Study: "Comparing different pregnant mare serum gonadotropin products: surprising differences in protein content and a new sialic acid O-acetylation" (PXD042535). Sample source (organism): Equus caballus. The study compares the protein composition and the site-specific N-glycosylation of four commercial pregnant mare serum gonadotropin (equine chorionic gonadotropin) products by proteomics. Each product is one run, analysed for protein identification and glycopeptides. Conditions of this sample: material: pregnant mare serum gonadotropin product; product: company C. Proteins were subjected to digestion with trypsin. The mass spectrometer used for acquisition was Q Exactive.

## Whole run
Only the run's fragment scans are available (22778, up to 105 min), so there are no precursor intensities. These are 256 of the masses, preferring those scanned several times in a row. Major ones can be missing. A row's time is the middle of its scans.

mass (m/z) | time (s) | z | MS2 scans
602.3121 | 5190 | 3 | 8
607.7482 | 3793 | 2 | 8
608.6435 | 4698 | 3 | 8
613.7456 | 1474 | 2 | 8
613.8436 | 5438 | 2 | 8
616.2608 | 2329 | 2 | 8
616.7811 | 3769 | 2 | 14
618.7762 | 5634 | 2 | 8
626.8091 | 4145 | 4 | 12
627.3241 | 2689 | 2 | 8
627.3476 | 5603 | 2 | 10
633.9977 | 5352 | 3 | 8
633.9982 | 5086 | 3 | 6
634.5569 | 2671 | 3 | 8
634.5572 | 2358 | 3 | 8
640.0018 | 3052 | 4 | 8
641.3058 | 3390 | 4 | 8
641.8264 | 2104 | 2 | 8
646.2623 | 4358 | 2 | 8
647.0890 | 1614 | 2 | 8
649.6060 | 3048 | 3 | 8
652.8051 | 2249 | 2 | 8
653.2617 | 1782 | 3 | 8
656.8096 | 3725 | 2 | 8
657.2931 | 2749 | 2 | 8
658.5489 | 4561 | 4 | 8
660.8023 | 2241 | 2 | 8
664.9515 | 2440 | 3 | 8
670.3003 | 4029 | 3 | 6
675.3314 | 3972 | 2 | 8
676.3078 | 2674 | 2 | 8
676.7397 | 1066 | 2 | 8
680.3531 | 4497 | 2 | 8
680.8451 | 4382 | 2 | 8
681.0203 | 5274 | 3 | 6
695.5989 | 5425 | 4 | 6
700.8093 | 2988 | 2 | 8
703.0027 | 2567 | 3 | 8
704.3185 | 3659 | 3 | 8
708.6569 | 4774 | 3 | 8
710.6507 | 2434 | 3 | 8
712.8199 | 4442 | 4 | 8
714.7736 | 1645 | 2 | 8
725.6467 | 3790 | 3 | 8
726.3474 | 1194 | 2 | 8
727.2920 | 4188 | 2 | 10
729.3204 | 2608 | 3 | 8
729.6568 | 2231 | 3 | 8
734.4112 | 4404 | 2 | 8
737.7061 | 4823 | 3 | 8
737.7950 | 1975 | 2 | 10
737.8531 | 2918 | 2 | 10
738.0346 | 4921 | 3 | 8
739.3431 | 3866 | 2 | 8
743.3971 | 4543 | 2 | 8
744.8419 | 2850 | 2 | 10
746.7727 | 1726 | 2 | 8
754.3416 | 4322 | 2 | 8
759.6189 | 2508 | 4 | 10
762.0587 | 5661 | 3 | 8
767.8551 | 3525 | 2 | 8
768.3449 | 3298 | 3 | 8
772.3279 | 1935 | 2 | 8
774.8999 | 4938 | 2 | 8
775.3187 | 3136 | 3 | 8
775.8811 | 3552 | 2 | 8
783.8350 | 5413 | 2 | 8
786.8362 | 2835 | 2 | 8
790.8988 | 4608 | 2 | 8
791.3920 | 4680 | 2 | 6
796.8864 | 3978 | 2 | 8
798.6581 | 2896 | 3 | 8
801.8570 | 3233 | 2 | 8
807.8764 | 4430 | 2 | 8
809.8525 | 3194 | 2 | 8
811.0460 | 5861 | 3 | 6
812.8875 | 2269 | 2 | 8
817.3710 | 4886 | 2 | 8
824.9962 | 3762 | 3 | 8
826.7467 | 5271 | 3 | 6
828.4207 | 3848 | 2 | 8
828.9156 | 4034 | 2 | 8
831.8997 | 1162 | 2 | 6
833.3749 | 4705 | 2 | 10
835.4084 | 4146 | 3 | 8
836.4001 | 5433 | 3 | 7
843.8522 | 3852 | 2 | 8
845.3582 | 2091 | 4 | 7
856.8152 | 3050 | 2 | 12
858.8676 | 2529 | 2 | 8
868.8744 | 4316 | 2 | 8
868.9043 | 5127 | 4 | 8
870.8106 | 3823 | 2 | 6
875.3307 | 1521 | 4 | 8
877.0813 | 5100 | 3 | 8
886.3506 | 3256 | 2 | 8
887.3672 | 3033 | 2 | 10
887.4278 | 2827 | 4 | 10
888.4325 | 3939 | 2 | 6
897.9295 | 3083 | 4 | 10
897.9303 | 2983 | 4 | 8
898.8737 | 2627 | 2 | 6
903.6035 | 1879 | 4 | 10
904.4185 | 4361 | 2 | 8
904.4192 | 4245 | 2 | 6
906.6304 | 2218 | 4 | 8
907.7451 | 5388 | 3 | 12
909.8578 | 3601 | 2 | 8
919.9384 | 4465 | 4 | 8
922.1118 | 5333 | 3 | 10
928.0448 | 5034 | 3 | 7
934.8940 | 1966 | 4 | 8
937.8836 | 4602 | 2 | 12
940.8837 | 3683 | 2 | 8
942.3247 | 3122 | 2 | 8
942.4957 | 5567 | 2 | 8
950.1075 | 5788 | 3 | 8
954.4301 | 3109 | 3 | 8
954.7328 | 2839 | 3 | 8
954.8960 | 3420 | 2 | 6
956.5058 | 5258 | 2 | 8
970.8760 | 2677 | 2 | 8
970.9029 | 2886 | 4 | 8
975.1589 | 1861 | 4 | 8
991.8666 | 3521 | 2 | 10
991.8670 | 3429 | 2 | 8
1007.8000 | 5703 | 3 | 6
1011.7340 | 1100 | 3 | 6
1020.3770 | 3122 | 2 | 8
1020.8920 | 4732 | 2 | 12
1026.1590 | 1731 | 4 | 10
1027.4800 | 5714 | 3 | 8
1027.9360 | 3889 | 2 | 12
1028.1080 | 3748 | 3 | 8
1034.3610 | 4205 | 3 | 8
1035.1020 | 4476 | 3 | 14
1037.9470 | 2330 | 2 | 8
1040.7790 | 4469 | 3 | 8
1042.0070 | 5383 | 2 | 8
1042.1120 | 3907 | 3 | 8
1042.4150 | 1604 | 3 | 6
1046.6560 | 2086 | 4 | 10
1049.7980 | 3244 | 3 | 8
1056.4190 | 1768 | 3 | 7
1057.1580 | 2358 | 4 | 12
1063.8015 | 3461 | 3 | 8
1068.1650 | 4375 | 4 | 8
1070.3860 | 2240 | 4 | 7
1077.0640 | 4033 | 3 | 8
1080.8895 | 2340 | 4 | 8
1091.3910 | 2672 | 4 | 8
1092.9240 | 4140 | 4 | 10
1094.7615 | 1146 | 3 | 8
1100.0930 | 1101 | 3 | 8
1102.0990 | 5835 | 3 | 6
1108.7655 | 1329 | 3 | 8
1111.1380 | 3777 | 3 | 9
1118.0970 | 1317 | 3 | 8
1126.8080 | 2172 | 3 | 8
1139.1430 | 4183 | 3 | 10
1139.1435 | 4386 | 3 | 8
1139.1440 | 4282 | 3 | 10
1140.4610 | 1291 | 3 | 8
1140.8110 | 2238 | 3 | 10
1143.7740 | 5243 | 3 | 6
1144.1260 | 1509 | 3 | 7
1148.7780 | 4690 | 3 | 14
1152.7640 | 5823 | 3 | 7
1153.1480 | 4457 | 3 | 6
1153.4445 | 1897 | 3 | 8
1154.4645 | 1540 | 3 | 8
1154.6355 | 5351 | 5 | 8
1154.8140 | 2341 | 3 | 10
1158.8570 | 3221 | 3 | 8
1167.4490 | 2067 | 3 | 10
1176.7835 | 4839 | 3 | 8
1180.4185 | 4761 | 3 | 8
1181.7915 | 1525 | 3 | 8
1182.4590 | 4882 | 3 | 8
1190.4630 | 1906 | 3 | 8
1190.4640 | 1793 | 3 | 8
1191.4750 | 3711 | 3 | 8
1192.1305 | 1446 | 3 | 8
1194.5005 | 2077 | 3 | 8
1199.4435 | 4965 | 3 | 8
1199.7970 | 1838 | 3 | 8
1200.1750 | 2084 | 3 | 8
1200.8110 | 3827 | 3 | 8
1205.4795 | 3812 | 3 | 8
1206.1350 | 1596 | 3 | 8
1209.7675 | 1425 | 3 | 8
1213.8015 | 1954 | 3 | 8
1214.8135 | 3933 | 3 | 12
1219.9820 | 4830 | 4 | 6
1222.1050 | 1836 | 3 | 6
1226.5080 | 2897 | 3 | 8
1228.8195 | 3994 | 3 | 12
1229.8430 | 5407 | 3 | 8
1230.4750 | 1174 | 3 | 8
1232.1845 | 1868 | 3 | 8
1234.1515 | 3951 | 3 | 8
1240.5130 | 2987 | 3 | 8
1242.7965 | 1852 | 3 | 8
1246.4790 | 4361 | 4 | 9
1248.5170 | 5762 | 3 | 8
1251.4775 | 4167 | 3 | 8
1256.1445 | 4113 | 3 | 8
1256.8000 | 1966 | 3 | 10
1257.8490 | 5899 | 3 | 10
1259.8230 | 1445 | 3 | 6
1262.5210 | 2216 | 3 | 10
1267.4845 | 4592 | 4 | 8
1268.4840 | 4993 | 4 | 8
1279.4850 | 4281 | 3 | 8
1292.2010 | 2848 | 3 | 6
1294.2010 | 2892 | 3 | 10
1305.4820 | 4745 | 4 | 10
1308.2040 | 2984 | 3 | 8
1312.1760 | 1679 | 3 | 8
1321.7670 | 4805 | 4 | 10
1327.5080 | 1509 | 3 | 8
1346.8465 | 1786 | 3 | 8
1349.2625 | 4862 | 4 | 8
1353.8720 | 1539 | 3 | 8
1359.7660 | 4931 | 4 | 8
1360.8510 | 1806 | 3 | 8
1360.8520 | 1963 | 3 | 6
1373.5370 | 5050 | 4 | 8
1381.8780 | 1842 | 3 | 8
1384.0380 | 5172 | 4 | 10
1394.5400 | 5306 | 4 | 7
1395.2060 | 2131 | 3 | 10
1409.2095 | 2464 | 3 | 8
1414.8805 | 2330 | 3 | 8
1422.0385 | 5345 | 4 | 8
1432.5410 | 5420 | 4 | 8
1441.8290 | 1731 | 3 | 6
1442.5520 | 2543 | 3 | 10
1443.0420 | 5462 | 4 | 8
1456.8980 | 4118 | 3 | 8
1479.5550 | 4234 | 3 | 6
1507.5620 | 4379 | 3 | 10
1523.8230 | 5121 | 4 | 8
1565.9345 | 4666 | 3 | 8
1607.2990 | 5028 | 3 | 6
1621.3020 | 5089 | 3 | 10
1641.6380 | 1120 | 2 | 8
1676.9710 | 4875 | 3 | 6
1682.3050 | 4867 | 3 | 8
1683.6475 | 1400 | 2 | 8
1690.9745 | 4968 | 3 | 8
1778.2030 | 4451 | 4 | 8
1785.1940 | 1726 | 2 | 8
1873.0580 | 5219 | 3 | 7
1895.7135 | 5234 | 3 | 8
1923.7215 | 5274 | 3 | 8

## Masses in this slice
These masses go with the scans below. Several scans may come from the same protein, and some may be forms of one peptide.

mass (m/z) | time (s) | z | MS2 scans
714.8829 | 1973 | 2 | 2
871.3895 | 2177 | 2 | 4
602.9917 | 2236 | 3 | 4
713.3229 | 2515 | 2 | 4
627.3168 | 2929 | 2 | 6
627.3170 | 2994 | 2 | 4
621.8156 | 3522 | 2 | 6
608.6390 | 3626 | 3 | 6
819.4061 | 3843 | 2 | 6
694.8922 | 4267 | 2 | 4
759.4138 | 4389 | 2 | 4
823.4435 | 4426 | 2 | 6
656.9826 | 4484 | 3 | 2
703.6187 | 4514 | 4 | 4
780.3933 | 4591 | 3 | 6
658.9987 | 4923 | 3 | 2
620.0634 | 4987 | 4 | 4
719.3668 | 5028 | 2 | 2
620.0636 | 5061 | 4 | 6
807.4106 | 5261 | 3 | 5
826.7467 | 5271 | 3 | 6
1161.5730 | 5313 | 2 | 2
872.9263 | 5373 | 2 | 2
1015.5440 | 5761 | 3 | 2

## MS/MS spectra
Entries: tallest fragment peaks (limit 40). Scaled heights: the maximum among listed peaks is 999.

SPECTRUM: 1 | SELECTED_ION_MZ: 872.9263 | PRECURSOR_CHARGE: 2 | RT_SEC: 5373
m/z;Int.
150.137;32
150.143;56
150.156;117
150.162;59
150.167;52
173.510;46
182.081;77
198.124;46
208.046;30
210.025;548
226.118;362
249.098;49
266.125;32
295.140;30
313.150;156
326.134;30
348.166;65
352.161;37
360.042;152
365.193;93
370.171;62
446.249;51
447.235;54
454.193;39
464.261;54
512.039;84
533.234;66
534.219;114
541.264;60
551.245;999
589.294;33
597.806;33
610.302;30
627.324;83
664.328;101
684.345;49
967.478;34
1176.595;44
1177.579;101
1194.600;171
Peaks accounted for: 551.245 y5 | 226.118 internal-PQ | 1194.600 b10 | 313.150 internal-PQS | 534.219 y5-NH3 | 1177.579 b10-NH3 | 664.328 y6 | 365.193 b3 | 627.324 b5 | 182.081 y1 | 533.234 y5-H2O | 348.166 b3-NH3 | 370.171 internal-PQSG | 541.264 b9++ | 447.235 b4-NH3 | 464.261 b4 | 446.249 b4-H2O | 249.098 b2-NH3 | 684.345 b6 | 198.124 internal-PQ-CO | 1176.595 b10-H2O | 454.193 y4 | 967.478 b8 | 597.806 b10++ | 589.294 b10-NH3++ | 266.125 b2 | 295.140 internal-PQS-H2O | 610.302 b5-NH3 | 326.134 y3
Peptide candidates: {"QHVVYGPWNLPQSGY": "99%"}
Protein: Extracellular matrix protein 1 (ECM1, F6QYS3)

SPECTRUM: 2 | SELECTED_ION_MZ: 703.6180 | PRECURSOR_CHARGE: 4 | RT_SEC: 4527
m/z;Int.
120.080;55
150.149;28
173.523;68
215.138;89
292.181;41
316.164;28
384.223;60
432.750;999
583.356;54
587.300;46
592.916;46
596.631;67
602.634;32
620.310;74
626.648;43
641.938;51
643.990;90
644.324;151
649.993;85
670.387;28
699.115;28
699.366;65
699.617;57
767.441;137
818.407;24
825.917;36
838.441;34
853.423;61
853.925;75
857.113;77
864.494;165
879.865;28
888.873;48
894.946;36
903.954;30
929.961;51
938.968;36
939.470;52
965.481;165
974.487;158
Peaks accounted for: 432.750 y8++ | 864.494 y8 | 965.481 b18-H2O++ | 974.487 b18++ | 767.441 y7 | 215.138 a2 | 649.993 b18+++ | 857.113 y24+++ | 699.366 p-NH3++++ | 384.223 y7++ | 699.617 p-NH3++++ 13C | 583.356 y5 | 939.470 b17++ 13C | 929.961 b17-H2O++ | 292.181 y5++ | 825.917 b15-H2O++ | 938.968 b17++ | 602.634 b16+++ | 699.115 p-H2O++++ | 670.387 y6
Peptide candidates: {"ELGPEQLTHHLQEVGHAAPPSPPLTR": "90%"}
Protein: Extracellular matrix protein 1 (ECM1, F6QYS3)

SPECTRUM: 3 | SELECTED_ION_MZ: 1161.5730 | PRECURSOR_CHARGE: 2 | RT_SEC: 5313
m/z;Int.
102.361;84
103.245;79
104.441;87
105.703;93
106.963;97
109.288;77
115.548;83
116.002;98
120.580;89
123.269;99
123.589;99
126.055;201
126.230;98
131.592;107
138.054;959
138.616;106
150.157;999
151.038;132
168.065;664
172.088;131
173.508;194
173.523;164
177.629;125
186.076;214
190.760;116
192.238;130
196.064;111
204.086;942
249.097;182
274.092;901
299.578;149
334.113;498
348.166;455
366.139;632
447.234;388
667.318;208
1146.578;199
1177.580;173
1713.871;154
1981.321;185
Peaks accounted for: 348.166 b3 | 447.234 b4 | 667.318 b6 | 249.097 b2 | 1177.580 b10
Peptide candidates: {"[-17.0265]-QHVVYGPWNLPQSGYSHLTR": "90%"}
Protein: Extracellular matrix protein 1 (ECM1, F6QYS3)

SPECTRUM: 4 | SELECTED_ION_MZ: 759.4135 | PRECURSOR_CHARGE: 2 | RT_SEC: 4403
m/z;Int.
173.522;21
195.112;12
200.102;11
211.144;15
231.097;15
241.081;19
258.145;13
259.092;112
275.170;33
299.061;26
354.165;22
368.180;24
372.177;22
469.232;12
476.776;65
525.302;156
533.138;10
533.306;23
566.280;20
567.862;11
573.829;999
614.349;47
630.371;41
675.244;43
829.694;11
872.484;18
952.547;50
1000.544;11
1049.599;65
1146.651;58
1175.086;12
Peaks accounted for: 573.829 y10++ | 525.302 y9++ | 259.092 b2 | 1049.599 y9 | 476.776 y8++ | 1146.651 y10 | 952.547 y8 | 614.349 y5 | 630.371 y11++ | 275.170 y2 | 533.306 internal-PPPQL | 372.177 b3 | 354.165 b3-H2O | 566.280 b5 | 241.081 b2-H2O | 211.144 internal-LP | 231.097 a2 | 258.145 y2-NH3 | 195.112 internal-PP | 469.232 b4
Peptide candidates: {"EELPPPQLPLEQK": "99%"}
Protein: Extracellular matrix protein 1 (ECM1, F6QYS3)

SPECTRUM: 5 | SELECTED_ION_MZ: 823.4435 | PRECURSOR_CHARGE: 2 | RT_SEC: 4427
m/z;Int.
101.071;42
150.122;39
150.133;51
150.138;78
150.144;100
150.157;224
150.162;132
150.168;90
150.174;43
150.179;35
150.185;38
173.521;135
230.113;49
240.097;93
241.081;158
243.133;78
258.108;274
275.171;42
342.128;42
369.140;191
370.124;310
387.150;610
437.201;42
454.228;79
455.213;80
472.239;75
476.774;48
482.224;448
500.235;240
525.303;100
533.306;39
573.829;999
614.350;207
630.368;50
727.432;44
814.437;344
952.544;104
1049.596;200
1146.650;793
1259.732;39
Compared with scan 4, the neutral mass is about 128.06 Da heavier. The peaks in common include that scan's y5, y8, y8++, y9, y9++, y10, y10++ and y11++. Moved by the same mass: scan 4's b2 to 387.150 (b3 here), b3 to 500.235 (b4 here).
Peaks accounted for: 573.829 y10++ | 1146.650 y10 | 387.150 b3 | 482.224 b4-H2O | 814.437 p-H2O++ | 370.124 b3-NH3 | 258.108 b2 | 500.235 b4 | 614.350 y5 | 1049.596 y9 | 369.140 b3-H2O | 241.081 b2-NH3 | 952.544 y8 | 525.303 y9++ | 240.097 b2-H2O | 243.133 internal-EL | 472.239 a4 | 630.368 y11++ | 230.113 a2 | 476.774 y8++ | 727.432 y6 | 101.071 a1 | 275.171 y2 | 533.306 internal-PPPQL | 1259.732 y11
Peptide candidates: {"QEELPPPQLPLEQK": "99%"}
Protein: Extracellular matrix protein 1 (ECM1, F6QYS3)

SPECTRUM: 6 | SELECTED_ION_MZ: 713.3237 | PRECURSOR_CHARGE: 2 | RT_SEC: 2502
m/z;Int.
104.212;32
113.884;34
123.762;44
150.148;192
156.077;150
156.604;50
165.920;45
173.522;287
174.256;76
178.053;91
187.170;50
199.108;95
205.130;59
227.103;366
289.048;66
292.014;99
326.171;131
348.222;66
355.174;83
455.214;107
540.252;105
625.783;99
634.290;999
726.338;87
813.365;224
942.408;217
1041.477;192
Peaks accounted for: 634.290 y11++ | 227.103 internal-PE | 813.365 y7 | 942.408 y8 | 1041.477 y9 | 156.077 y1 | 326.171 internal-PEV | 455.214 internal-PEVE | 540.252 y5 | 625.783 y11-NH3++ | 199.108 internal-TP | 726.338 y6 | 355.174 y3
Peptide candidates: {"GTPEVESWNAAQH": "99%"}
Protein: Extracellular matrix protein 1 (ECM1, F6QYS3)

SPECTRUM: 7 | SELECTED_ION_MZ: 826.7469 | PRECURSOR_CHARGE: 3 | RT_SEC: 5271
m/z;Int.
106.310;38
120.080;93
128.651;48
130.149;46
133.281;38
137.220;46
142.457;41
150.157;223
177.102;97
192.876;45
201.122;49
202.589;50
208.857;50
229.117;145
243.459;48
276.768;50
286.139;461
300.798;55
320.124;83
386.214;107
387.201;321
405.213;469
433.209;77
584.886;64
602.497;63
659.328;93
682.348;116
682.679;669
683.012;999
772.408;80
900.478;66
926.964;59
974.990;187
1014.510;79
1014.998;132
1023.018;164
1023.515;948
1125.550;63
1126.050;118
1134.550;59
Peaks accounted for: 1023.515 y18++ | 405.213 a4 | 286.139 b3 | 974.990 y17++ | 229.117 b2 | 1014.998 y18-NH3++ | 1126.050 y20++ 13C | 386.214 y3 | 120.080 imm(F) | 659.328 y5 | 320.124 internal-DGF | 772.408 y6 | 1014.510 y18-H2O++ | 433.209 b4 | 900.478 y7 | 1125.550 y20++ | 201.122 a2
Peptide candidates: {"LDGFPPGRPSPN[+0.9840]NLDQIC[+57.0215]LPNR": "45%", "LDGFPPGRPSPNN[+0.9840]LDQIC[+57.0215]LPNR": "35%", "something unlisted": "20%"}
Protein: Extracellular matrix protein 1 (ECM1, F6QYS3)

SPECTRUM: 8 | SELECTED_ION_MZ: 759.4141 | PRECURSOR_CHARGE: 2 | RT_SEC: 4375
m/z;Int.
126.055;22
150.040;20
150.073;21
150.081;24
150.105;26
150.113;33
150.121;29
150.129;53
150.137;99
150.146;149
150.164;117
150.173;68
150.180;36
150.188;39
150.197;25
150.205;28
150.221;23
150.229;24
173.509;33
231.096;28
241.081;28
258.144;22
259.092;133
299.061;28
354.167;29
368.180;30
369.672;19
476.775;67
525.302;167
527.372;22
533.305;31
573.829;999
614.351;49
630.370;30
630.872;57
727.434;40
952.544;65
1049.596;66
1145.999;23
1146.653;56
Same precursor as scan 4 and at about the same time. The peaks in common include that scan's y5, y8, y8++, y9, y9++, y10, y10++ and y11++.
Peaks accounted for: 573.829 y10++ | 525.302 y9++ | 259.092 b2 | 476.775 y8++ | 1049.596 y9 | 952.544 y8 | 1146.653 y10 | 614.351 y5 | 727.434 y6 | 533.305 internal-PPPQL | 630.370 y11++ | 354.167 b3-H2O | 231.096 a2 | 241.081 b2-H2O | 258.144 y2-NH3
Peptide candidates: {"EELPPPQLPLEQK": "99%"}
Protein: Extracellular matrix protein 1 (ECM1, F6QYS3)

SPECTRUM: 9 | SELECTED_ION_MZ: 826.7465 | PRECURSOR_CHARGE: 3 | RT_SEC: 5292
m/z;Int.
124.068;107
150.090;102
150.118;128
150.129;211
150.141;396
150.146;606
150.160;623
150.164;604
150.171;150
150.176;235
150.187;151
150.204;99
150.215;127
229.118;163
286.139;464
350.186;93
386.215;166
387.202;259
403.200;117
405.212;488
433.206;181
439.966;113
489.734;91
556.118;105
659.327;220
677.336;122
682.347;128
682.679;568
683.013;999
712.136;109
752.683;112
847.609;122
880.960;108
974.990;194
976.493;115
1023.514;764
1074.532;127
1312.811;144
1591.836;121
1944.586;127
Peaks accounted for: 1023.514 y18++ | 405.212 a4 | 286.139 b3 | 659.327 y5 | 974.990 y17++ | 433.206 b4 | 386.215 y3 | 229.118 b2
Peptide candidates: {"LDGFPPGRPSPN[+0.9840]NLDQIC[+57.0215]LPNR": "35%", "LDGFPPGRPSPNN[+0.9840]LDQIC[+57.0215]LPNR": "25%", "LDGFPPGRPSPNNLDQ[+0.9840]IC[+57.0215]LPNR": "5%", "something unlisted": "35%"}
Protein: Extracellular matrix protein 1 (ECM1, F6QYS3), if the peptide is right

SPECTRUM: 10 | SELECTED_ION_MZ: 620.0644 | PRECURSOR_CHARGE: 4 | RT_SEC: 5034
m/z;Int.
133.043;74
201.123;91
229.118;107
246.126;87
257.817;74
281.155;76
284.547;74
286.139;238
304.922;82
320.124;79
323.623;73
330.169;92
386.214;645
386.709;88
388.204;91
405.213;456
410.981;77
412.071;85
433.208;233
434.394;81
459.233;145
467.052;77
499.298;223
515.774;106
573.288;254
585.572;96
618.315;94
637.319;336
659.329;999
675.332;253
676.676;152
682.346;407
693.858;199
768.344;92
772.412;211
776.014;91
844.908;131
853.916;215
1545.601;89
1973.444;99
Peaks accounted for: 659.329 y5 | 386.214 y3 | 405.213 a4 | 682.346 y18+++ | 675.332 b13++ | 286.139 b3 | 433.208 b4 | 499.298 y4 | 772.412 y6 | 844.908 b16-NH3++ | 229.118 b2 | 618.315 b12++ | 330.169 y5++ | 201.123 a2 | 386.709 y6++ | 320.124 internal-DGF | 133.043 imm(C(cam))
Peptide candidates: {"LDGFPPGRPSPNNLDQIC[+57.0215]LPNR": "90%"}
Protein: Extracellular matrix protein 1 (ECM1, F6QYS3)

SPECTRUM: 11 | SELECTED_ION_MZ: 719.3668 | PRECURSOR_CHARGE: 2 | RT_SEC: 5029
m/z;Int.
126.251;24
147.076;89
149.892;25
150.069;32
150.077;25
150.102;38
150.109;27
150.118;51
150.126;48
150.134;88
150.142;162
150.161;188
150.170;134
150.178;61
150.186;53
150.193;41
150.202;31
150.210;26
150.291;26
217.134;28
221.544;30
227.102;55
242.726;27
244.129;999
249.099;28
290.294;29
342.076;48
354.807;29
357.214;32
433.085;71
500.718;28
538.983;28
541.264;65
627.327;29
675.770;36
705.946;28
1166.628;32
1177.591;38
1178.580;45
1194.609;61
Compared with scan 1, the neutral mass is about 307.12 Da lighter. Shared peaks include scan 1's b5, b9++ and b10. Moved by the same mass: that scan's y4 to 147.076 (y1 here), y5 to 244.129 (y2 here), y6 to 357.214 (y3 here).
Peaks accounted for: 244.129 y2 | 147.076 y1 | 541.264 b9++ | 1194.609 b10 | 227.102 y2-NH3 | 1177.591 b10-NH3 | 357.214 y3 | 627.327 b5 | 249.099 b2-NH3
Peptide candidates: {"QHVVYGPWNLPQ": "65%", "something unlisted": "35%"}
Protein: Extracellular matrix protein 1 (ECM1, F6QYS3), if the peptide is right

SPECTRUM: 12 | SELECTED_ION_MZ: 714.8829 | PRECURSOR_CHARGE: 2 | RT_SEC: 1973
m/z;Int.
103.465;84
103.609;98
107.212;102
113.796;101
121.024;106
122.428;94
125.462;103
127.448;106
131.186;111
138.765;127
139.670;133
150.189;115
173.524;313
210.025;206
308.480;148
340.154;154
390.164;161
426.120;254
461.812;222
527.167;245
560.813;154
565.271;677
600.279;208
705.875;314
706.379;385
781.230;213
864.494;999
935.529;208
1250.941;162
Peaks accounted for: 864.494 y8 | 565.271 b6 | 706.379 p-NH3++ | 705.875 p-H2O++ | 935.529 y9
Peptide candidates: {"EVGHAAPPSPPLTR": "60%", "something unlisted": "40%"}
Protein: Extracellular matrix protein 1 (ECM1, F6QYS3), if the peptide is right

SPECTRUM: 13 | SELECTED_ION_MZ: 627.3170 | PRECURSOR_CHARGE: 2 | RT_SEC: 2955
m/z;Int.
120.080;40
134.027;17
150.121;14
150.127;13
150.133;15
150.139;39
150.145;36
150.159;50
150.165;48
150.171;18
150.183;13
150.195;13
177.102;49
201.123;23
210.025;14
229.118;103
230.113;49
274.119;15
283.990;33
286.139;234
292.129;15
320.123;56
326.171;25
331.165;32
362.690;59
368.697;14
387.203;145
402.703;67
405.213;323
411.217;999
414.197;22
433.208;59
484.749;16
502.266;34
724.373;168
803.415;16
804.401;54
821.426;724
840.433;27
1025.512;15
Compared with scan 10, this peptide measures about 1223.61 Da lighter. The peaks in common include scan 10's b2, b3 and b4.
Peaks accounted for: 411.217 y8++ | 821.426 y8 | 405.213 a4 | 286.139 b3 | 724.373 y7 | 229.118 b2 | 402.703 y8-NH3++ | 362.690 y7++ | 433.208 b4 | 320.123 internal-DGF | 804.401 y8-NH3 | 230.113 y2 | 120.080 imm(F) | 840.433 b8 | 201.123 a2 | 414.197 y4 | 484.749 y9++ | 803.415 y8-H2O | 1025.512 y10
Peptide candidates: {"LDGFPPGRPSPN": "99%"}
Protein: Extracellular matrix protein 1 (ECM1, F6QYS3)

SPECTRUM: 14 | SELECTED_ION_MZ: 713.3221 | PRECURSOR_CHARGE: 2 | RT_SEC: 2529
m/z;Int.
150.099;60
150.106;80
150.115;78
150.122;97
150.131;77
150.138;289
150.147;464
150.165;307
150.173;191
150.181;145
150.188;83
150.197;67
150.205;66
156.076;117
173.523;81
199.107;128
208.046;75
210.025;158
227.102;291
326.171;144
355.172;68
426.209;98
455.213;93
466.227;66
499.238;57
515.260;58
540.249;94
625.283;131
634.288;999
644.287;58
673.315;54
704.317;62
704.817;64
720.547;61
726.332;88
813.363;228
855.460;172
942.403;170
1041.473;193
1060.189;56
The same precursor as scan 6 and at about the same time. Shared peaks include scan 6's y1, y3, y5, y6, y7, y8, y9 and y11++.
Peaks accounted for: 634.288 y11++ | 227.102 internal-PE | 813.363 y7 | 1041.473 y9 | 942.403 y8 | 326.171 internal-PEV | 625.283 y11-H2O++ | 199.107 internal-TP | 156.076 y1 | 426.209 y4 | 540.249 y5 | 455.213 internal-PEVE | 726.332 y6 | 355.172 y3 | 466.227 b5-H2O | 704.817 p-H2O++ 13C | 704.317 p-H2O++
Peptide candidates: {"GTPEVESWNAAQH": "99%"}
Protein: Extracellular matrix protein 1 (ECM1, F6QYS3)

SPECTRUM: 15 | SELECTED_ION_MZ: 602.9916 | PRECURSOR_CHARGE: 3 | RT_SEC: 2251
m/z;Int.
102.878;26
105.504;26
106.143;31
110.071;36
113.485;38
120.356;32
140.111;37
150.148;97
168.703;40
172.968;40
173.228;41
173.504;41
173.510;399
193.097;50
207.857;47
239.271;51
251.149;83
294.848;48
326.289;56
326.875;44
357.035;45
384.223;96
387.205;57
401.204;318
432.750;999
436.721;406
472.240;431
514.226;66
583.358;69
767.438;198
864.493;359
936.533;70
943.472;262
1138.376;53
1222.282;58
Relative to scan 2, this peptide measures about 1004.49 Da lighter. Recurring here: scan 2's y5, y7, y7++, y8 and y8++. Shifted by that mass, divided by the ion's charge: scan 2's b17++ to 436.721 (b8++ here), b18++ to 472.240 (b9++ here).
Peaks accounted for: 432.750 y8++ | 472.240 b9++ | 436.721 b8++ | 864.493 y8 | 401.204 b7++ | 943.472 b9 | 767.438 y7 | 384.223 y7++ | 251.149 b2 | 583.358 y5 | 110.071 imm(H)
Peptide candidates: {"HLQEVGHAAPPSPPLTR": "90%"}
Protein: Extracellular matrix protein 1 (ECM1, F6QYS3)

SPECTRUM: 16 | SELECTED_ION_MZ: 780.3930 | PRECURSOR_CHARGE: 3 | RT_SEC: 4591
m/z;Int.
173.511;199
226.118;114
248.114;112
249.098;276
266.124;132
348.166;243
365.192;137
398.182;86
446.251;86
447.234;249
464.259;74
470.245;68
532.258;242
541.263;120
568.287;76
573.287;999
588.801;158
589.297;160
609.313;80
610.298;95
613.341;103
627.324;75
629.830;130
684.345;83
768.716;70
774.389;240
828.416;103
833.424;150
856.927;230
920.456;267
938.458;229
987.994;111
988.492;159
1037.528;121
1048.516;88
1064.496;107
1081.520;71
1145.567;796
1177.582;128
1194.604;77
Compared with scan 3, the neutral mass is about 17.03 Da heavier. Shifted by that mass: scan 3's b2 to 266.124, b3 to 365.192, b4 to 464.259, b6 to 684.345, b10 to 1194.604.
Peaks accounted for: 573.287 y10++ | 1145.567 y10 | 249.098 b2-NH3 | 920.456 y8 | 447.234 b4-NH3 | 348.166 b3-NH3 | 532.258 b9-H2O++ | 774.389 p-H2O+++ | 856.927 y15++ | 938.458 y16++ | 589.297 b10-NH3++ | 988.492 y17++ 13C | 588.801 b10-H2O++ | 833.424 y7 | 365.192 b3 | 266.124 b2 | 629.830 y11++ | 1177.582 b10-NH3 | 1037.528 y18++ | 541.263 b9++ | 226.118 internal-PQ | 248.114 b2-H2O | 987.994 y17++ | 1064.496 b9-NH3 | 828.416 y14++ | 613.341 y5 | 610.298 b5-NH3 | 1048.516 y9 | 446.251 b4-H2O | 398.182 internal-PWN | 684.345 b6 | 609.313 b5-H2O | 1194.604 b10 | 627.324 b5 | 464.259 b4 | 1081.520 b9
Peptide candidates: {"QHVVYGPWNLPQSGYSHLTR": "99%"}
Protein: Extracellular matrix protein 1 (ECM1, F6QYS3)

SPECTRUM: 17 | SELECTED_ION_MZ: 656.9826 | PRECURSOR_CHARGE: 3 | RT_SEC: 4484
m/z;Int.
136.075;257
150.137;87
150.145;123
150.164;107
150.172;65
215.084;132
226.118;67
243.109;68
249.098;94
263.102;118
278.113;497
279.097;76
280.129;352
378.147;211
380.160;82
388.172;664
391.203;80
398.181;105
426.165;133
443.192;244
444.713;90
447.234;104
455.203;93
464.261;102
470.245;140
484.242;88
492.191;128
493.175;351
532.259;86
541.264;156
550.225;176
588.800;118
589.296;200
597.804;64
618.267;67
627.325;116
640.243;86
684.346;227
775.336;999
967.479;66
Compared with scan 1, this peptide measures about 224.09 Da heavier. The peaks in common include that scan's b4, b5, b6, b8, b9++ and b10++. Moved by the same mass: scan 1's y3 to 550.225 (y5 here), y5 to 775.336 (y7 here).
Peaks accounted for: 775.336 y7 | 388.172 y7++ | 136.075 imm(Y) | 684.346 b6 | 589.296 b10-NH3++ | 550.225 y5 | 541.264 b9++ | 588.800 b10-H2O++ | 627.325 b5 | 398.181 internal-PWN | 447.234 b4-NH3 | 464.261 b4 | 249.098 b2-NH3 | 455.203 internal-GPWN | 444.713 y8++ | 484.242 b8++ | 532.259 b9-H2O++ | 391.203 b7++ | 243.109 y2 | 226.118 internal-PQ | 967.479 b8 | 597.804 b10++
Peptide candidates: {"QHVVYGPWNLPQSGYSH": "99%"}
Protein: Extracellular matrix protein 1 (ECM1, F6QYS3)

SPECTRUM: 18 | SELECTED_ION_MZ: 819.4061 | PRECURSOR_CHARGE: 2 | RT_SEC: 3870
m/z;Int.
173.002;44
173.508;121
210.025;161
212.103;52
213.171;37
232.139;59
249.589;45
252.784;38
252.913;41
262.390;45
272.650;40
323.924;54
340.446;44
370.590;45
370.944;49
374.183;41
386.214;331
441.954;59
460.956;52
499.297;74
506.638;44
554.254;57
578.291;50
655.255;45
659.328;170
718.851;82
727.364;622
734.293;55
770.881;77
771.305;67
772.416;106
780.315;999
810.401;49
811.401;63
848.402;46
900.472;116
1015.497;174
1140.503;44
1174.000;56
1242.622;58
Against scan 10, the neutral mass is about 839.43 Da lighter. Recurring here: scan 10's y3, y4, y5 and y6.
Peaks accounted for: 727.364 y12++ | 386.214 y3 | 1015.497 y8 | 659.328 y5 | 900.472 y7 | 772.416 y6 | 718.851 y12-NH3++ | 770.881 y13++ | 499.297 y4 | 1242.622 y10 | 554.254 internal-PNNLD | 212.103 internal-PN | 810.401 p-H2O++
Peptide candidates: {"PSPNNLDQIC[+57.0215]LPNR": "99%"}
Protein: Extracellular matrix protein 1 (ECM1, F6QYS3)

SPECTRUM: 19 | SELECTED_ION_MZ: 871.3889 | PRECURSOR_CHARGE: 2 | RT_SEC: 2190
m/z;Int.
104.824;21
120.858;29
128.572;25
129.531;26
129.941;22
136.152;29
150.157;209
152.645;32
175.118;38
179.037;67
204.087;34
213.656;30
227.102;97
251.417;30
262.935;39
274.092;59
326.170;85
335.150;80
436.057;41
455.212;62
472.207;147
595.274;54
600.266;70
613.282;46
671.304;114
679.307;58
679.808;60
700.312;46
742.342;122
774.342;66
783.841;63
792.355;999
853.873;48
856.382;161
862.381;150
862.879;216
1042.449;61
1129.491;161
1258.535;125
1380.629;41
Relative to scan 6, the neutral mass is about 316.13 Da heavier. Moved by the same mass: scan 6's y1 to 472.207 (y3 here), y3 to 671.304 (y5 here), y5 to 856.382 (y7 here), y7 to 1129.491 (y9 here), y8 to 1258.535 (y10 here).
Peaks accounted for: 792.355 y13++ | 862.879 p-NH3++ | 856.382 y7 | 1129.491 y9 | 862.381 p-H2O++ | 472.207 y3 | 1258.535 y10 | 742.342 y6 | 671.304 y5 | 227.102 internal-PE | 326.170 internal-PEV | 335.150 y2 | 600.266 y4 | 783.841 y13-NH3++ | 455.212 internal-PEVE | 679.808 y11++ 13C | 679.307 y11++ | 595.274 b6-H2O | 613.282 b6 | 700.312 b7 | 175.118 y1
Peptide candidates: {"GTPEVESWNAAQHC[+57.0215]R": "99%"}
Protein: Extracellular matrix protein 1 (ECM1, F6QYS3)

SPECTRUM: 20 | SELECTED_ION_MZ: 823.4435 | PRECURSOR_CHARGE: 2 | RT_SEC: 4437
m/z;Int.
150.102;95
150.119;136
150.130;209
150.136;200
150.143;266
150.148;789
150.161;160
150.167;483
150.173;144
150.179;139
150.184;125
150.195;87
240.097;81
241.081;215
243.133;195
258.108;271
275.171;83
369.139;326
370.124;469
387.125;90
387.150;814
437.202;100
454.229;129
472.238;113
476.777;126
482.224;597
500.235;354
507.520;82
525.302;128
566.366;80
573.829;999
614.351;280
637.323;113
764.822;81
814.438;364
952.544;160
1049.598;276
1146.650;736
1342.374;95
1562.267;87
The same precursor as scan 5 and at about the same time. The peaks in common include that scan's y2, y5, y8, y8++, y9, y9++, y10 and y10++.
Peaks accounted for: 573.829 y10++ | 387.150 b3 | 1146.650 y10 | 482.224 b4-H2O | 370.124 b3-NH3 | 814.438 p-H2O++ | 500.235 b4 | 369.139 b3-H2O | 614.351 y5 | 1049.598 y9 | 258.108 b2 | 241.081 b2-NH3 | 243.133 internal-EL | 952.544 y8 | 525.302 y9++ | 476.777 y8++ | 472.238 a4 | 275.171 y2 | 240.097 b2-H2O
Peptide candidates: {"QEELPPPQLPLEQK": "99%"}
Protein: Extracellular matrix protein 1 (ECM1, F6QYS3)

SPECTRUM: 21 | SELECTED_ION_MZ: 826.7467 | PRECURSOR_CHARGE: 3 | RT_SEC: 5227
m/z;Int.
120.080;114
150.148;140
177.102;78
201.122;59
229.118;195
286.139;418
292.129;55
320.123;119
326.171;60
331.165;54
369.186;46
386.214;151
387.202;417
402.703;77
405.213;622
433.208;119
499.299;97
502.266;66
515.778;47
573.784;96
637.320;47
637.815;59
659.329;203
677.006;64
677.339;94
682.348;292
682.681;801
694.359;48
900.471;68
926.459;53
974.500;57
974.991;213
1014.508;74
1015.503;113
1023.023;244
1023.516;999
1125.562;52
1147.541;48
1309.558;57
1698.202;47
Peaks accounted for: 1023.516 y18++ | 405.213 a4 | 286.139 b3 | 974.991 y17++ | 659.329 y5 | 229.118 b2 | 386.214 y3 | 320.123 internal-DGF | 433.208 b4 | 120.080 imm(F) | 1015.503 y8 | 499.299 y4 | 1014.508 y18-H2O++ | 900.471 y7 | 201.122 a2 | 926.459 y16++ | 1125.562 y20++ | 369.186 y3-NH3
Peptide candidates: {"LDGFPPGRPSPN[+0.9840]NLDQIC[+57.0215]LPNR": "50%", "LDGFPPGRPSPNN[+0.9840]LDQIC[+57.0215]LPNR": "35%", "something unlisted": "15%"}
Protein: Extracellular matrix protein 1 (ECM1, F6QYS3)

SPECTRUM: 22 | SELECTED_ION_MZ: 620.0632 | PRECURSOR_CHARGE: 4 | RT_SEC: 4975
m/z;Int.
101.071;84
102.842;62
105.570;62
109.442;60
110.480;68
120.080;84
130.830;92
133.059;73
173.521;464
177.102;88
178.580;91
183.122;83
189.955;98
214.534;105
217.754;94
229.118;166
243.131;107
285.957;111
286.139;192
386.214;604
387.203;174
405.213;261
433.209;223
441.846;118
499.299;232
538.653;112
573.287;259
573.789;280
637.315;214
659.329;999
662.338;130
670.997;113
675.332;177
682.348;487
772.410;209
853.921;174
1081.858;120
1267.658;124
The same precursor as scan 10. Shared peaks include that scan's b3, b4, b13++, y3, y4, y5, y6 and y18+++.
Peaks accounted for: 659.329 y5 | 386.214 y3 | 682.348 y18+++ | 405.213 a4 | 499.299 y4 | 433.209 b4 | 772.410 y6 | 286.139 b3 | 675.332 b13++ | 387.203 internal-IC[+57.0215]L | 229.118 b2 | 120.080 imm(F) | 101.071 imm(Q)
Peptide candidates: {"LDGFPPGRPSPNNLDQIC[+57.0215]LPNR": "90%"}
Protein: Extracellular matrix protein 1 (ECM1, F6QYS3)

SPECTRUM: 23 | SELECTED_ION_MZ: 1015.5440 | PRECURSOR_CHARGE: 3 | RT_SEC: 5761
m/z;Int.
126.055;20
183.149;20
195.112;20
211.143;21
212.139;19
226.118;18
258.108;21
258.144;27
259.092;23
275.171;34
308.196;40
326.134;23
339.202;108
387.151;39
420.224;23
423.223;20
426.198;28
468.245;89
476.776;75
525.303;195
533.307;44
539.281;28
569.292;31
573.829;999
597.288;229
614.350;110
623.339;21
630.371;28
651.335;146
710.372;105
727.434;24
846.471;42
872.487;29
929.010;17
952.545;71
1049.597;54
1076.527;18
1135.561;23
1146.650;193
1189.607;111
Relative to scan 5, the neutral mass is about 1398.74 Da heavier. The peaks in common include scan 5's y6, y8, y8++, y9, y9++, y10, y10++ and y11++.
Peaks accounted for: 573.829 y10++ | 597.288 internal-PLQEE | 525.303 y9++ | 1146.650 y10 | 651.335 b6 | 1189.607 b11 | 614.350 y5 | 339.202 internal-LPQ | 710.372 internal-PLQEEL | 468.245 internal-LPQE | 476.776 y8++ | 952.545 y8 | 1049.597 y9 | 533.307 internal-PPLPQ | 308.196 internal-PPL | 387.151 internal-QEE | 275.171 y2 | 539.281 internal-PQEAI | 630.371 y11++ | 426.198 internal-PQEA | 258.144 y2-NH3 | 727.434 y6 | 259.092 internal-EE | 326.134 b3-H2O | 420.224 internal-PPPQ | 211.143 internal-PL | 623.339 a6 | 258.108 internal-QE | 195.112 internal-PP | 183.149 internal-PL-CO | 423.223 internal-DPPL | 1076.527 b10 | 226.118 internal-PQ
Peptide candidates: {"EVDPPLPQEAIPLQEELPPPQLPLEQK": "90%"}
Protein: Extracellular matrix protein 1 (ECM1, F6QYS3)

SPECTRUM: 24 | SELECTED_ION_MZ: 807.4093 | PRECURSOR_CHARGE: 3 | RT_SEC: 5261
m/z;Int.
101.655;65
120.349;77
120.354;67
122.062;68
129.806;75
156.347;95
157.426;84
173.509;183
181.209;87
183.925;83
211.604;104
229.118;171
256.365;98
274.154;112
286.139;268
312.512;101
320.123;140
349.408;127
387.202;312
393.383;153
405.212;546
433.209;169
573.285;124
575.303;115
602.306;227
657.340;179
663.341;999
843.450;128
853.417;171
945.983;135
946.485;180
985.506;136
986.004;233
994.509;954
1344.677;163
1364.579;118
Relative to scan 22, the neutral mass is about 57.02 Da lighter. Recurring here: scan 22's b2, b3 and b4. Shifted by that mass: scan 22's y5 to 602.306.
Peaks accounted for: 994.509 y18++ | 405.212 a4 | 286.139 b3 | 986.004 y18-NH3++ | 602.306 y5 | 946.485 y17++ 13C | 229.118 b2 | 853.417 b16++ | 433.209 b4 | 320.123 internal-DGF | 985.506 y18-H2O++ | 945.983 y17++ | 843.450 y7
Peptide candidates: {"LDGFPPGRPSPNNLDQICLPNR": "90%"}
Protein: Extracellular matrix protein 1 (ECM1, F6QYS3)

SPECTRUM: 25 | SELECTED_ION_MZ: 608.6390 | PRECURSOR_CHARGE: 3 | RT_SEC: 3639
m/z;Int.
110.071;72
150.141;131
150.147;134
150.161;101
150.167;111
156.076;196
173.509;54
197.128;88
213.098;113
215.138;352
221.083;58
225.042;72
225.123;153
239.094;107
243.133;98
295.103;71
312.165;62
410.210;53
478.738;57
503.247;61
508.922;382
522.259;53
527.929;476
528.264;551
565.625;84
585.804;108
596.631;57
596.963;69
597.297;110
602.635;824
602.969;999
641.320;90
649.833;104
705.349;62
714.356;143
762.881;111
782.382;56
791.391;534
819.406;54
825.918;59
Peaks accounted for: 602.969 p-NH3+++ | 602.635 p-H2O+++ | 528.264 y14+++ 13C | 791.391 y14++ | 527.929 y14+++ | 508.922 y13+++ | 215.138 a2 | 156.076 y1 | 225.123 b2-H2O | 714.356 y12++ | 213.098 y2 | 762.881 y13++ | 585.804 y10++ | 649.833 y11++ | 243.133 b2 | 641.320 y11-NH3++ | 565.625 y15+++ | 110.071 imm(H) | 312.165 y3 | 705.349 y12-H2O++ | 503.247 b9++ | 825.918 b15-H2O++ | 478.738 y8++ | 782.382 y14-H2O++ | 819.406 y7 | 410.210 y7++
Peptide candidates: {"ELGPEQLTHHLQEVGH": "99%"}
Protein: Extracellular matrix protein 1 (ECM1, F6QYS3)

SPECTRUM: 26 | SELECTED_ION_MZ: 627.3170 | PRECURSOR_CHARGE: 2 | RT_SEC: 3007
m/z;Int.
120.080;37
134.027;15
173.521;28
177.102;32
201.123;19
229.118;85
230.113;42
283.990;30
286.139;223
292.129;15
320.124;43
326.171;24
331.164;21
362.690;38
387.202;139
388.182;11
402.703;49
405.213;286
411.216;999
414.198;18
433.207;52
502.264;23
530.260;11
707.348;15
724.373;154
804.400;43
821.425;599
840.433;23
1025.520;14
Same precursor as scan 13. The peaks in common include scan 13's b8, y2, y4, y7, y7++, y8, y8++ and y10.
Peaks accounted for: 411.216 y8++ | 821.425 y8 | 405.213 a4 | 286.139 b3 | 724.373 y7 | 229.118 b2 | 433.207 b4 | 402.703 y8-NH3++ | 804.400 y8-NH3 | 320.124 internal-DGF | 230.113 y2 | 362.690 y7++ | 120.080 imm(F) | 840.433 b8 | 502.264 a5 | 201.123 a2 | 414.198 y4 | 707.348 y7-NH3 | 1025.520 y10 | 530.260 b5
Peptide candidates: {"LDGFPPGRPSPN": "99%"}
Protein: Extracellular matrix protein 1 (ECM1, F6QYS3)

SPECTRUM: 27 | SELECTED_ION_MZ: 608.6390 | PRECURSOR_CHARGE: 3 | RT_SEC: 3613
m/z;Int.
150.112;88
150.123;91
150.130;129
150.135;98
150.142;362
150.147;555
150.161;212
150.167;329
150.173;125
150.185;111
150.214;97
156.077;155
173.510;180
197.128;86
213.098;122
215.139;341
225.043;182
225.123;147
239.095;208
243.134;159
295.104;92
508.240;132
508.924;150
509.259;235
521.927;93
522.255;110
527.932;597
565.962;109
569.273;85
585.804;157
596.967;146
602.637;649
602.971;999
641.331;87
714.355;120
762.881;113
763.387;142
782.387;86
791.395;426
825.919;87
The same precursor as scan 25 and at about the same time. The peaks in common include that scan's y1, y2, y10++, y12++, y13++, y13+++, y14++ and y14+++.
Peaks accounted for: 602.971 p-H2O+++ 13C | 602.637 p-H2O+++ | 527.932 y14+++ | 791.395 y14++ | 215.139 a2 | 509.259 y13+++ 13C | 243.134 b2 | 585.804 y10++ | 156.077 y1 | 508.924 y13+++ | 225.123 b2-H2O | 763.387 y13++ 13C | 508.240 b5-H2O | 213.098 y2 | 714.355 y12++ | 762.881 y13++ | 825.919 b15-H2O++ | 782.387 y14-H2O++ | 569.273 y5
Peptide candidates: {"ELGPEQLTHHLQEVGH": "90%"}
Protein: Extracellular matrix protein 1 (ECM1, F6QYS3)

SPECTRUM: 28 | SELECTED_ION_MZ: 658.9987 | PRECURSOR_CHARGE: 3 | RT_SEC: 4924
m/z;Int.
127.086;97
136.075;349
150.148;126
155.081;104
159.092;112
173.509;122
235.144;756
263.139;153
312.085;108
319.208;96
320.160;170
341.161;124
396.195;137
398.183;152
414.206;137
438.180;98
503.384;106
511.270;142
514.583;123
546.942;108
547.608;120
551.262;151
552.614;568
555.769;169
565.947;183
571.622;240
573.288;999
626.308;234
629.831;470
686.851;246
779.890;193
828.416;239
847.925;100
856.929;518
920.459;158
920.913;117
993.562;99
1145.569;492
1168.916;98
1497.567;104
Compared with scan 16, the neutral mass is about 364.18 Da lighter. The peaks in common include scan 16's y8, y10, y10++, y11++, y14++ and y15++. Moved by the same mass: scan 16's b5 to 263.139 (b2 here), b6 to 320.160 (b3 here).
Peaks accounted for: 573.288 y10++ | 235.144 a2 | 552.614 y14+++ | 856.929 y15++ | 1145.569 y10 | 629.831 y11++ | 136.075 imm(Y) | 686.851 y12++ | 571.622 y15+++ | 828.416 y14++ | 779.890 y13++ | 320.160 b3 | 920.459 y8 | 263.139 b2 | 398.183 internal-PWN | 511.270 internal-PWNL | 341.161 internal-GPW | 159.092 imm(W) | 155.081 internal-GP | 847.925 y15-H2O++ | 127.086 internal-GP-CO
Peptide candidates: {"VYGPWNLPQSGYSHLTR": "90%"}
Protein: Extracellular matrix protein 1 (ECM1, F6QYS3)

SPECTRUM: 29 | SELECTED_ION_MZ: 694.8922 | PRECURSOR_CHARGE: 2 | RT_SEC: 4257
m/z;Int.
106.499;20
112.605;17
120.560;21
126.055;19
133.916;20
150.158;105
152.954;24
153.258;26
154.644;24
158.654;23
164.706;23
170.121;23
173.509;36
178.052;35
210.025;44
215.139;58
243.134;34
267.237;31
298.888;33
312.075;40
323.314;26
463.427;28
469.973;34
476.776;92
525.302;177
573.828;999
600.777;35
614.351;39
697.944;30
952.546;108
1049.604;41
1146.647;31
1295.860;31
Relative to scan 4, the neutral mass is about 129.04 Da lighter. Recurring here: that scan's y5, y8, y8++, y9, y9++, y10 and y10++. Moved by the same mass: scan 4's b3 to 243.134 (b2 here).
Peaks accounted for: 573.828 y10++ | 525.302 y9++ | 952.546 y8 | 476.776 y8++ | 215.139 a2 | 1049.604 y9 | 614.351 y5 | 243.134 b2 | 1146.647 y10
Peptide candidates: {"ELPPPQLPLEQK": "85%", "something unlisted": "15%"}
Protein: Extracellular matrix protein 1 (ECM1, F6QYS3)

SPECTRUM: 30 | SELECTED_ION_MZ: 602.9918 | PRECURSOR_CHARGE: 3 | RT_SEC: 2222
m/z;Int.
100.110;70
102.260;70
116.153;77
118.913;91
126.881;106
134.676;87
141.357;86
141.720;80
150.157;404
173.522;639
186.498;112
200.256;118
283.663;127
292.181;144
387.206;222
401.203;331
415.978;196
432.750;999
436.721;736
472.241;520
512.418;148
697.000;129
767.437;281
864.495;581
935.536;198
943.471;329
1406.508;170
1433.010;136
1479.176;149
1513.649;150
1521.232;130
Same precursor as scan 15 and at about the same time. Recurring here: that scan's b7++, b8++, b9, b9++, y7, y8 and y8++.
Peaks accounted for: 432.750 y8++ | 436.721 b8++ | 864.495 y8 | 472.241 b9++ | 401.203 b7++ | 943.471 b9 | 767.437 y7 | 935.536 y9 | 292.181 y5++
Peptide candidates: {"HLQEVGHAAPPSPPLTR": "90%"}
Protein: Extracellular matrix protein 1 (ECM1, F6QYS3)

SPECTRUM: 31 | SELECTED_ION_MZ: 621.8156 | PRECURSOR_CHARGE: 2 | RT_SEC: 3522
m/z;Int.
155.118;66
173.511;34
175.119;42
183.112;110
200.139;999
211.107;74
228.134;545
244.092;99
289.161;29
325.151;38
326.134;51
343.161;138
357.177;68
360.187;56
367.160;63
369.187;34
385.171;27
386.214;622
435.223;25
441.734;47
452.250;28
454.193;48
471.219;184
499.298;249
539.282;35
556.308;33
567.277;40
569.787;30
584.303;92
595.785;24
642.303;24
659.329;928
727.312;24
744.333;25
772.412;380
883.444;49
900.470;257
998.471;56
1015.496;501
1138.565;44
Relative to scan 18, this peptide measures about 395.18 Da lighter. Recurring here: scan 18's y3, y4, y5, y6, y7 and y8.
Peaks accounted for: 200.139 a2 | 659.329 y5 | 386.214 y3 | 228.134 b2 | 1015.496 y8 | 772.412 y6 | 900.470 y7 | 499.298 y4 | 471.219 b4 | 343.161 b3 | 244.092 internal-DQ | 584.303 b5 | 211.107 b2-NH3 | 357.177 internal-LDQ | 998.471 y8-NH3 | 326.134 b3-NH3 | 883.444 y7-NH3 | 454.193 b4-NH3 | 175.119 y1 | 567.277 b5-NH3 | 325.151 b3-H2O | 369.187 y3-NH3 | 556.308 a5 | 289.161 y2 | 744.333 b6 | 727.312 b6-NH3 | 642.303 y5-NH3
Peptide candidates: {"NLDQIC[+57.0215]LPNR": "99%"}
Protein: Extracellular matrix protein 1 (ECM1, F6QYS3)

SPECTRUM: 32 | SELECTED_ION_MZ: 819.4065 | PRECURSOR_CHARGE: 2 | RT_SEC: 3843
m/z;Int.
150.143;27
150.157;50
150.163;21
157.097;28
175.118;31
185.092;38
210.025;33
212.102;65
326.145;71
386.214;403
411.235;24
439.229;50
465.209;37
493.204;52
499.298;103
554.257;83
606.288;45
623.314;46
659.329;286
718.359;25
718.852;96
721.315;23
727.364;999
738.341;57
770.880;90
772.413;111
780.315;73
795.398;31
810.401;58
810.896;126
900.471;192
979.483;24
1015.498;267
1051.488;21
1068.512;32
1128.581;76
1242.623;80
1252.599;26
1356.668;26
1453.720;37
Same precursor as scan 18 and at about the same time. The peaks in common include scan 18's y4, y5, y6, y7, y8, y10, y12++ and y13++.
Peaks accounted for: 727.364 y12++ | 386.214 y3 | 659.329 y5 | 1015.498 y8 | 900.471 y7 | 810.896 p-NH3++ | 772.413 y6 | 499.298 y4 | 718.852 y12-NH3++ | 770.880 y13++ | 554.257 internal-PNNLD | 1242.623 y10 | 1128.581 y9 | 326.145 internal-PNN | 212.102 internal-PN | 810.401 p-H2O++ | 738.341 b7 | 493.204 b5-NH3 | 439.229 internal-PNNL | 623.314 b6 | 606.288 b6-NH3 | 185.092 b2 | 1453.720 y12 | 175.118 y1 | 157.097 a2 | 1252.599 b11 | 1356.668 y11 | 718.359 y12-H2O++ | 979.483 b9 | 721.315 b7-NH3
Peptide candidates: {"PSPNNLDQIC[+57.0215]LPNR": "99%"}
Protein: Extracellular matrix protein 1 (ECM1, F6QYS3)

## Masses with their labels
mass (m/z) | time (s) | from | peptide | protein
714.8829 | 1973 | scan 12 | EVGHAAPPSPPLTR (uncertain) | ECM1, if the peptide is right
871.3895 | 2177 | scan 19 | GTPEVESWNAAQHC[+57.0215]R | ECM1
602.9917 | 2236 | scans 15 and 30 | HLQEVGHAAPPSPPLTR | ECM1
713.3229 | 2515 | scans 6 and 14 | GTPEVESWNAAQH | ECM1
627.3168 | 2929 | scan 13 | LDGFPPGRPSPN | ECM1
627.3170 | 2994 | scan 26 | LDGFPPGRPSPN | ECM1
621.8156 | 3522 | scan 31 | NLDQIC[+57.0215]LPNR | ECM1
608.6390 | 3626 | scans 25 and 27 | ELGPEQLTHHLQEVGH | ECM1
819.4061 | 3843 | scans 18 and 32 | PSPNNLDQIC[+57.0215]LPNR | ECM1
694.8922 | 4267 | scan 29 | ELPPPQLPLEQK | ECM1
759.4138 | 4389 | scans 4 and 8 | EELPPPQLPLEQK | ECM1
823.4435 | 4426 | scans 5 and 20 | QEELPPPQLPLEQK | ECM1
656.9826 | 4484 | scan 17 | QHVVYGPWNLPQSGYSH | ECM1
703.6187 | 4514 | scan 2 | ELGPEQLTHHLQEVGHAAPPSPPLTR | ECM1
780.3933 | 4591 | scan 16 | QHVVYGPWNLPQSGYSHLTR | ECM1
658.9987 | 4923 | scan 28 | VYGPWNLPQSGYSHLTR | ECM1
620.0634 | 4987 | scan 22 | LDGFPPGRPSPNNLDQIC[+57.0215]LPNR | ECM1
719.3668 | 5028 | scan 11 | QHVVYGPWNLPQ (uncertain) | ECM1, if the peptide is right
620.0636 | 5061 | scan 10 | LDGFPPGRPSPNNLDQIC[+57.0215]LPNR | ECM1
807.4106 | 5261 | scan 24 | LDGFPPGRPSPNNLDQICLPNR | ECM1
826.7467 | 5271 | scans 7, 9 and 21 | LDGFPPGRPSPN[+0.9840]NLDQIC[+57.0215]LPNR (site uncertain) | ECM1
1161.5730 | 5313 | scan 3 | [-17.0265]-QHVVYGPWNLPQSGYSHLTR | ECM1
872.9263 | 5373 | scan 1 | QHVVYGPWNLPQSGY | ECM1
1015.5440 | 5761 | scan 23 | EVDPPLPQEAIPLQEELPPPQLPLEQK | ECM1

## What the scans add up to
- Scans 1, 2, 3, 4, 5, 6, 7, 8, 10, 13, 14, 15, 16, 17, 18, 19, 20, 21, 22, 23, 24, 25, 26, 27, 28, 29, 30, 31 and 32: 17 peptides of Extracellular matrix protein 1 (ECM1, F6QYS3). These scans cover residues 32-57, 104-130, 160-174 and 186-227 of its 562 residues. Scans 9, 11 and 12 may belong here too.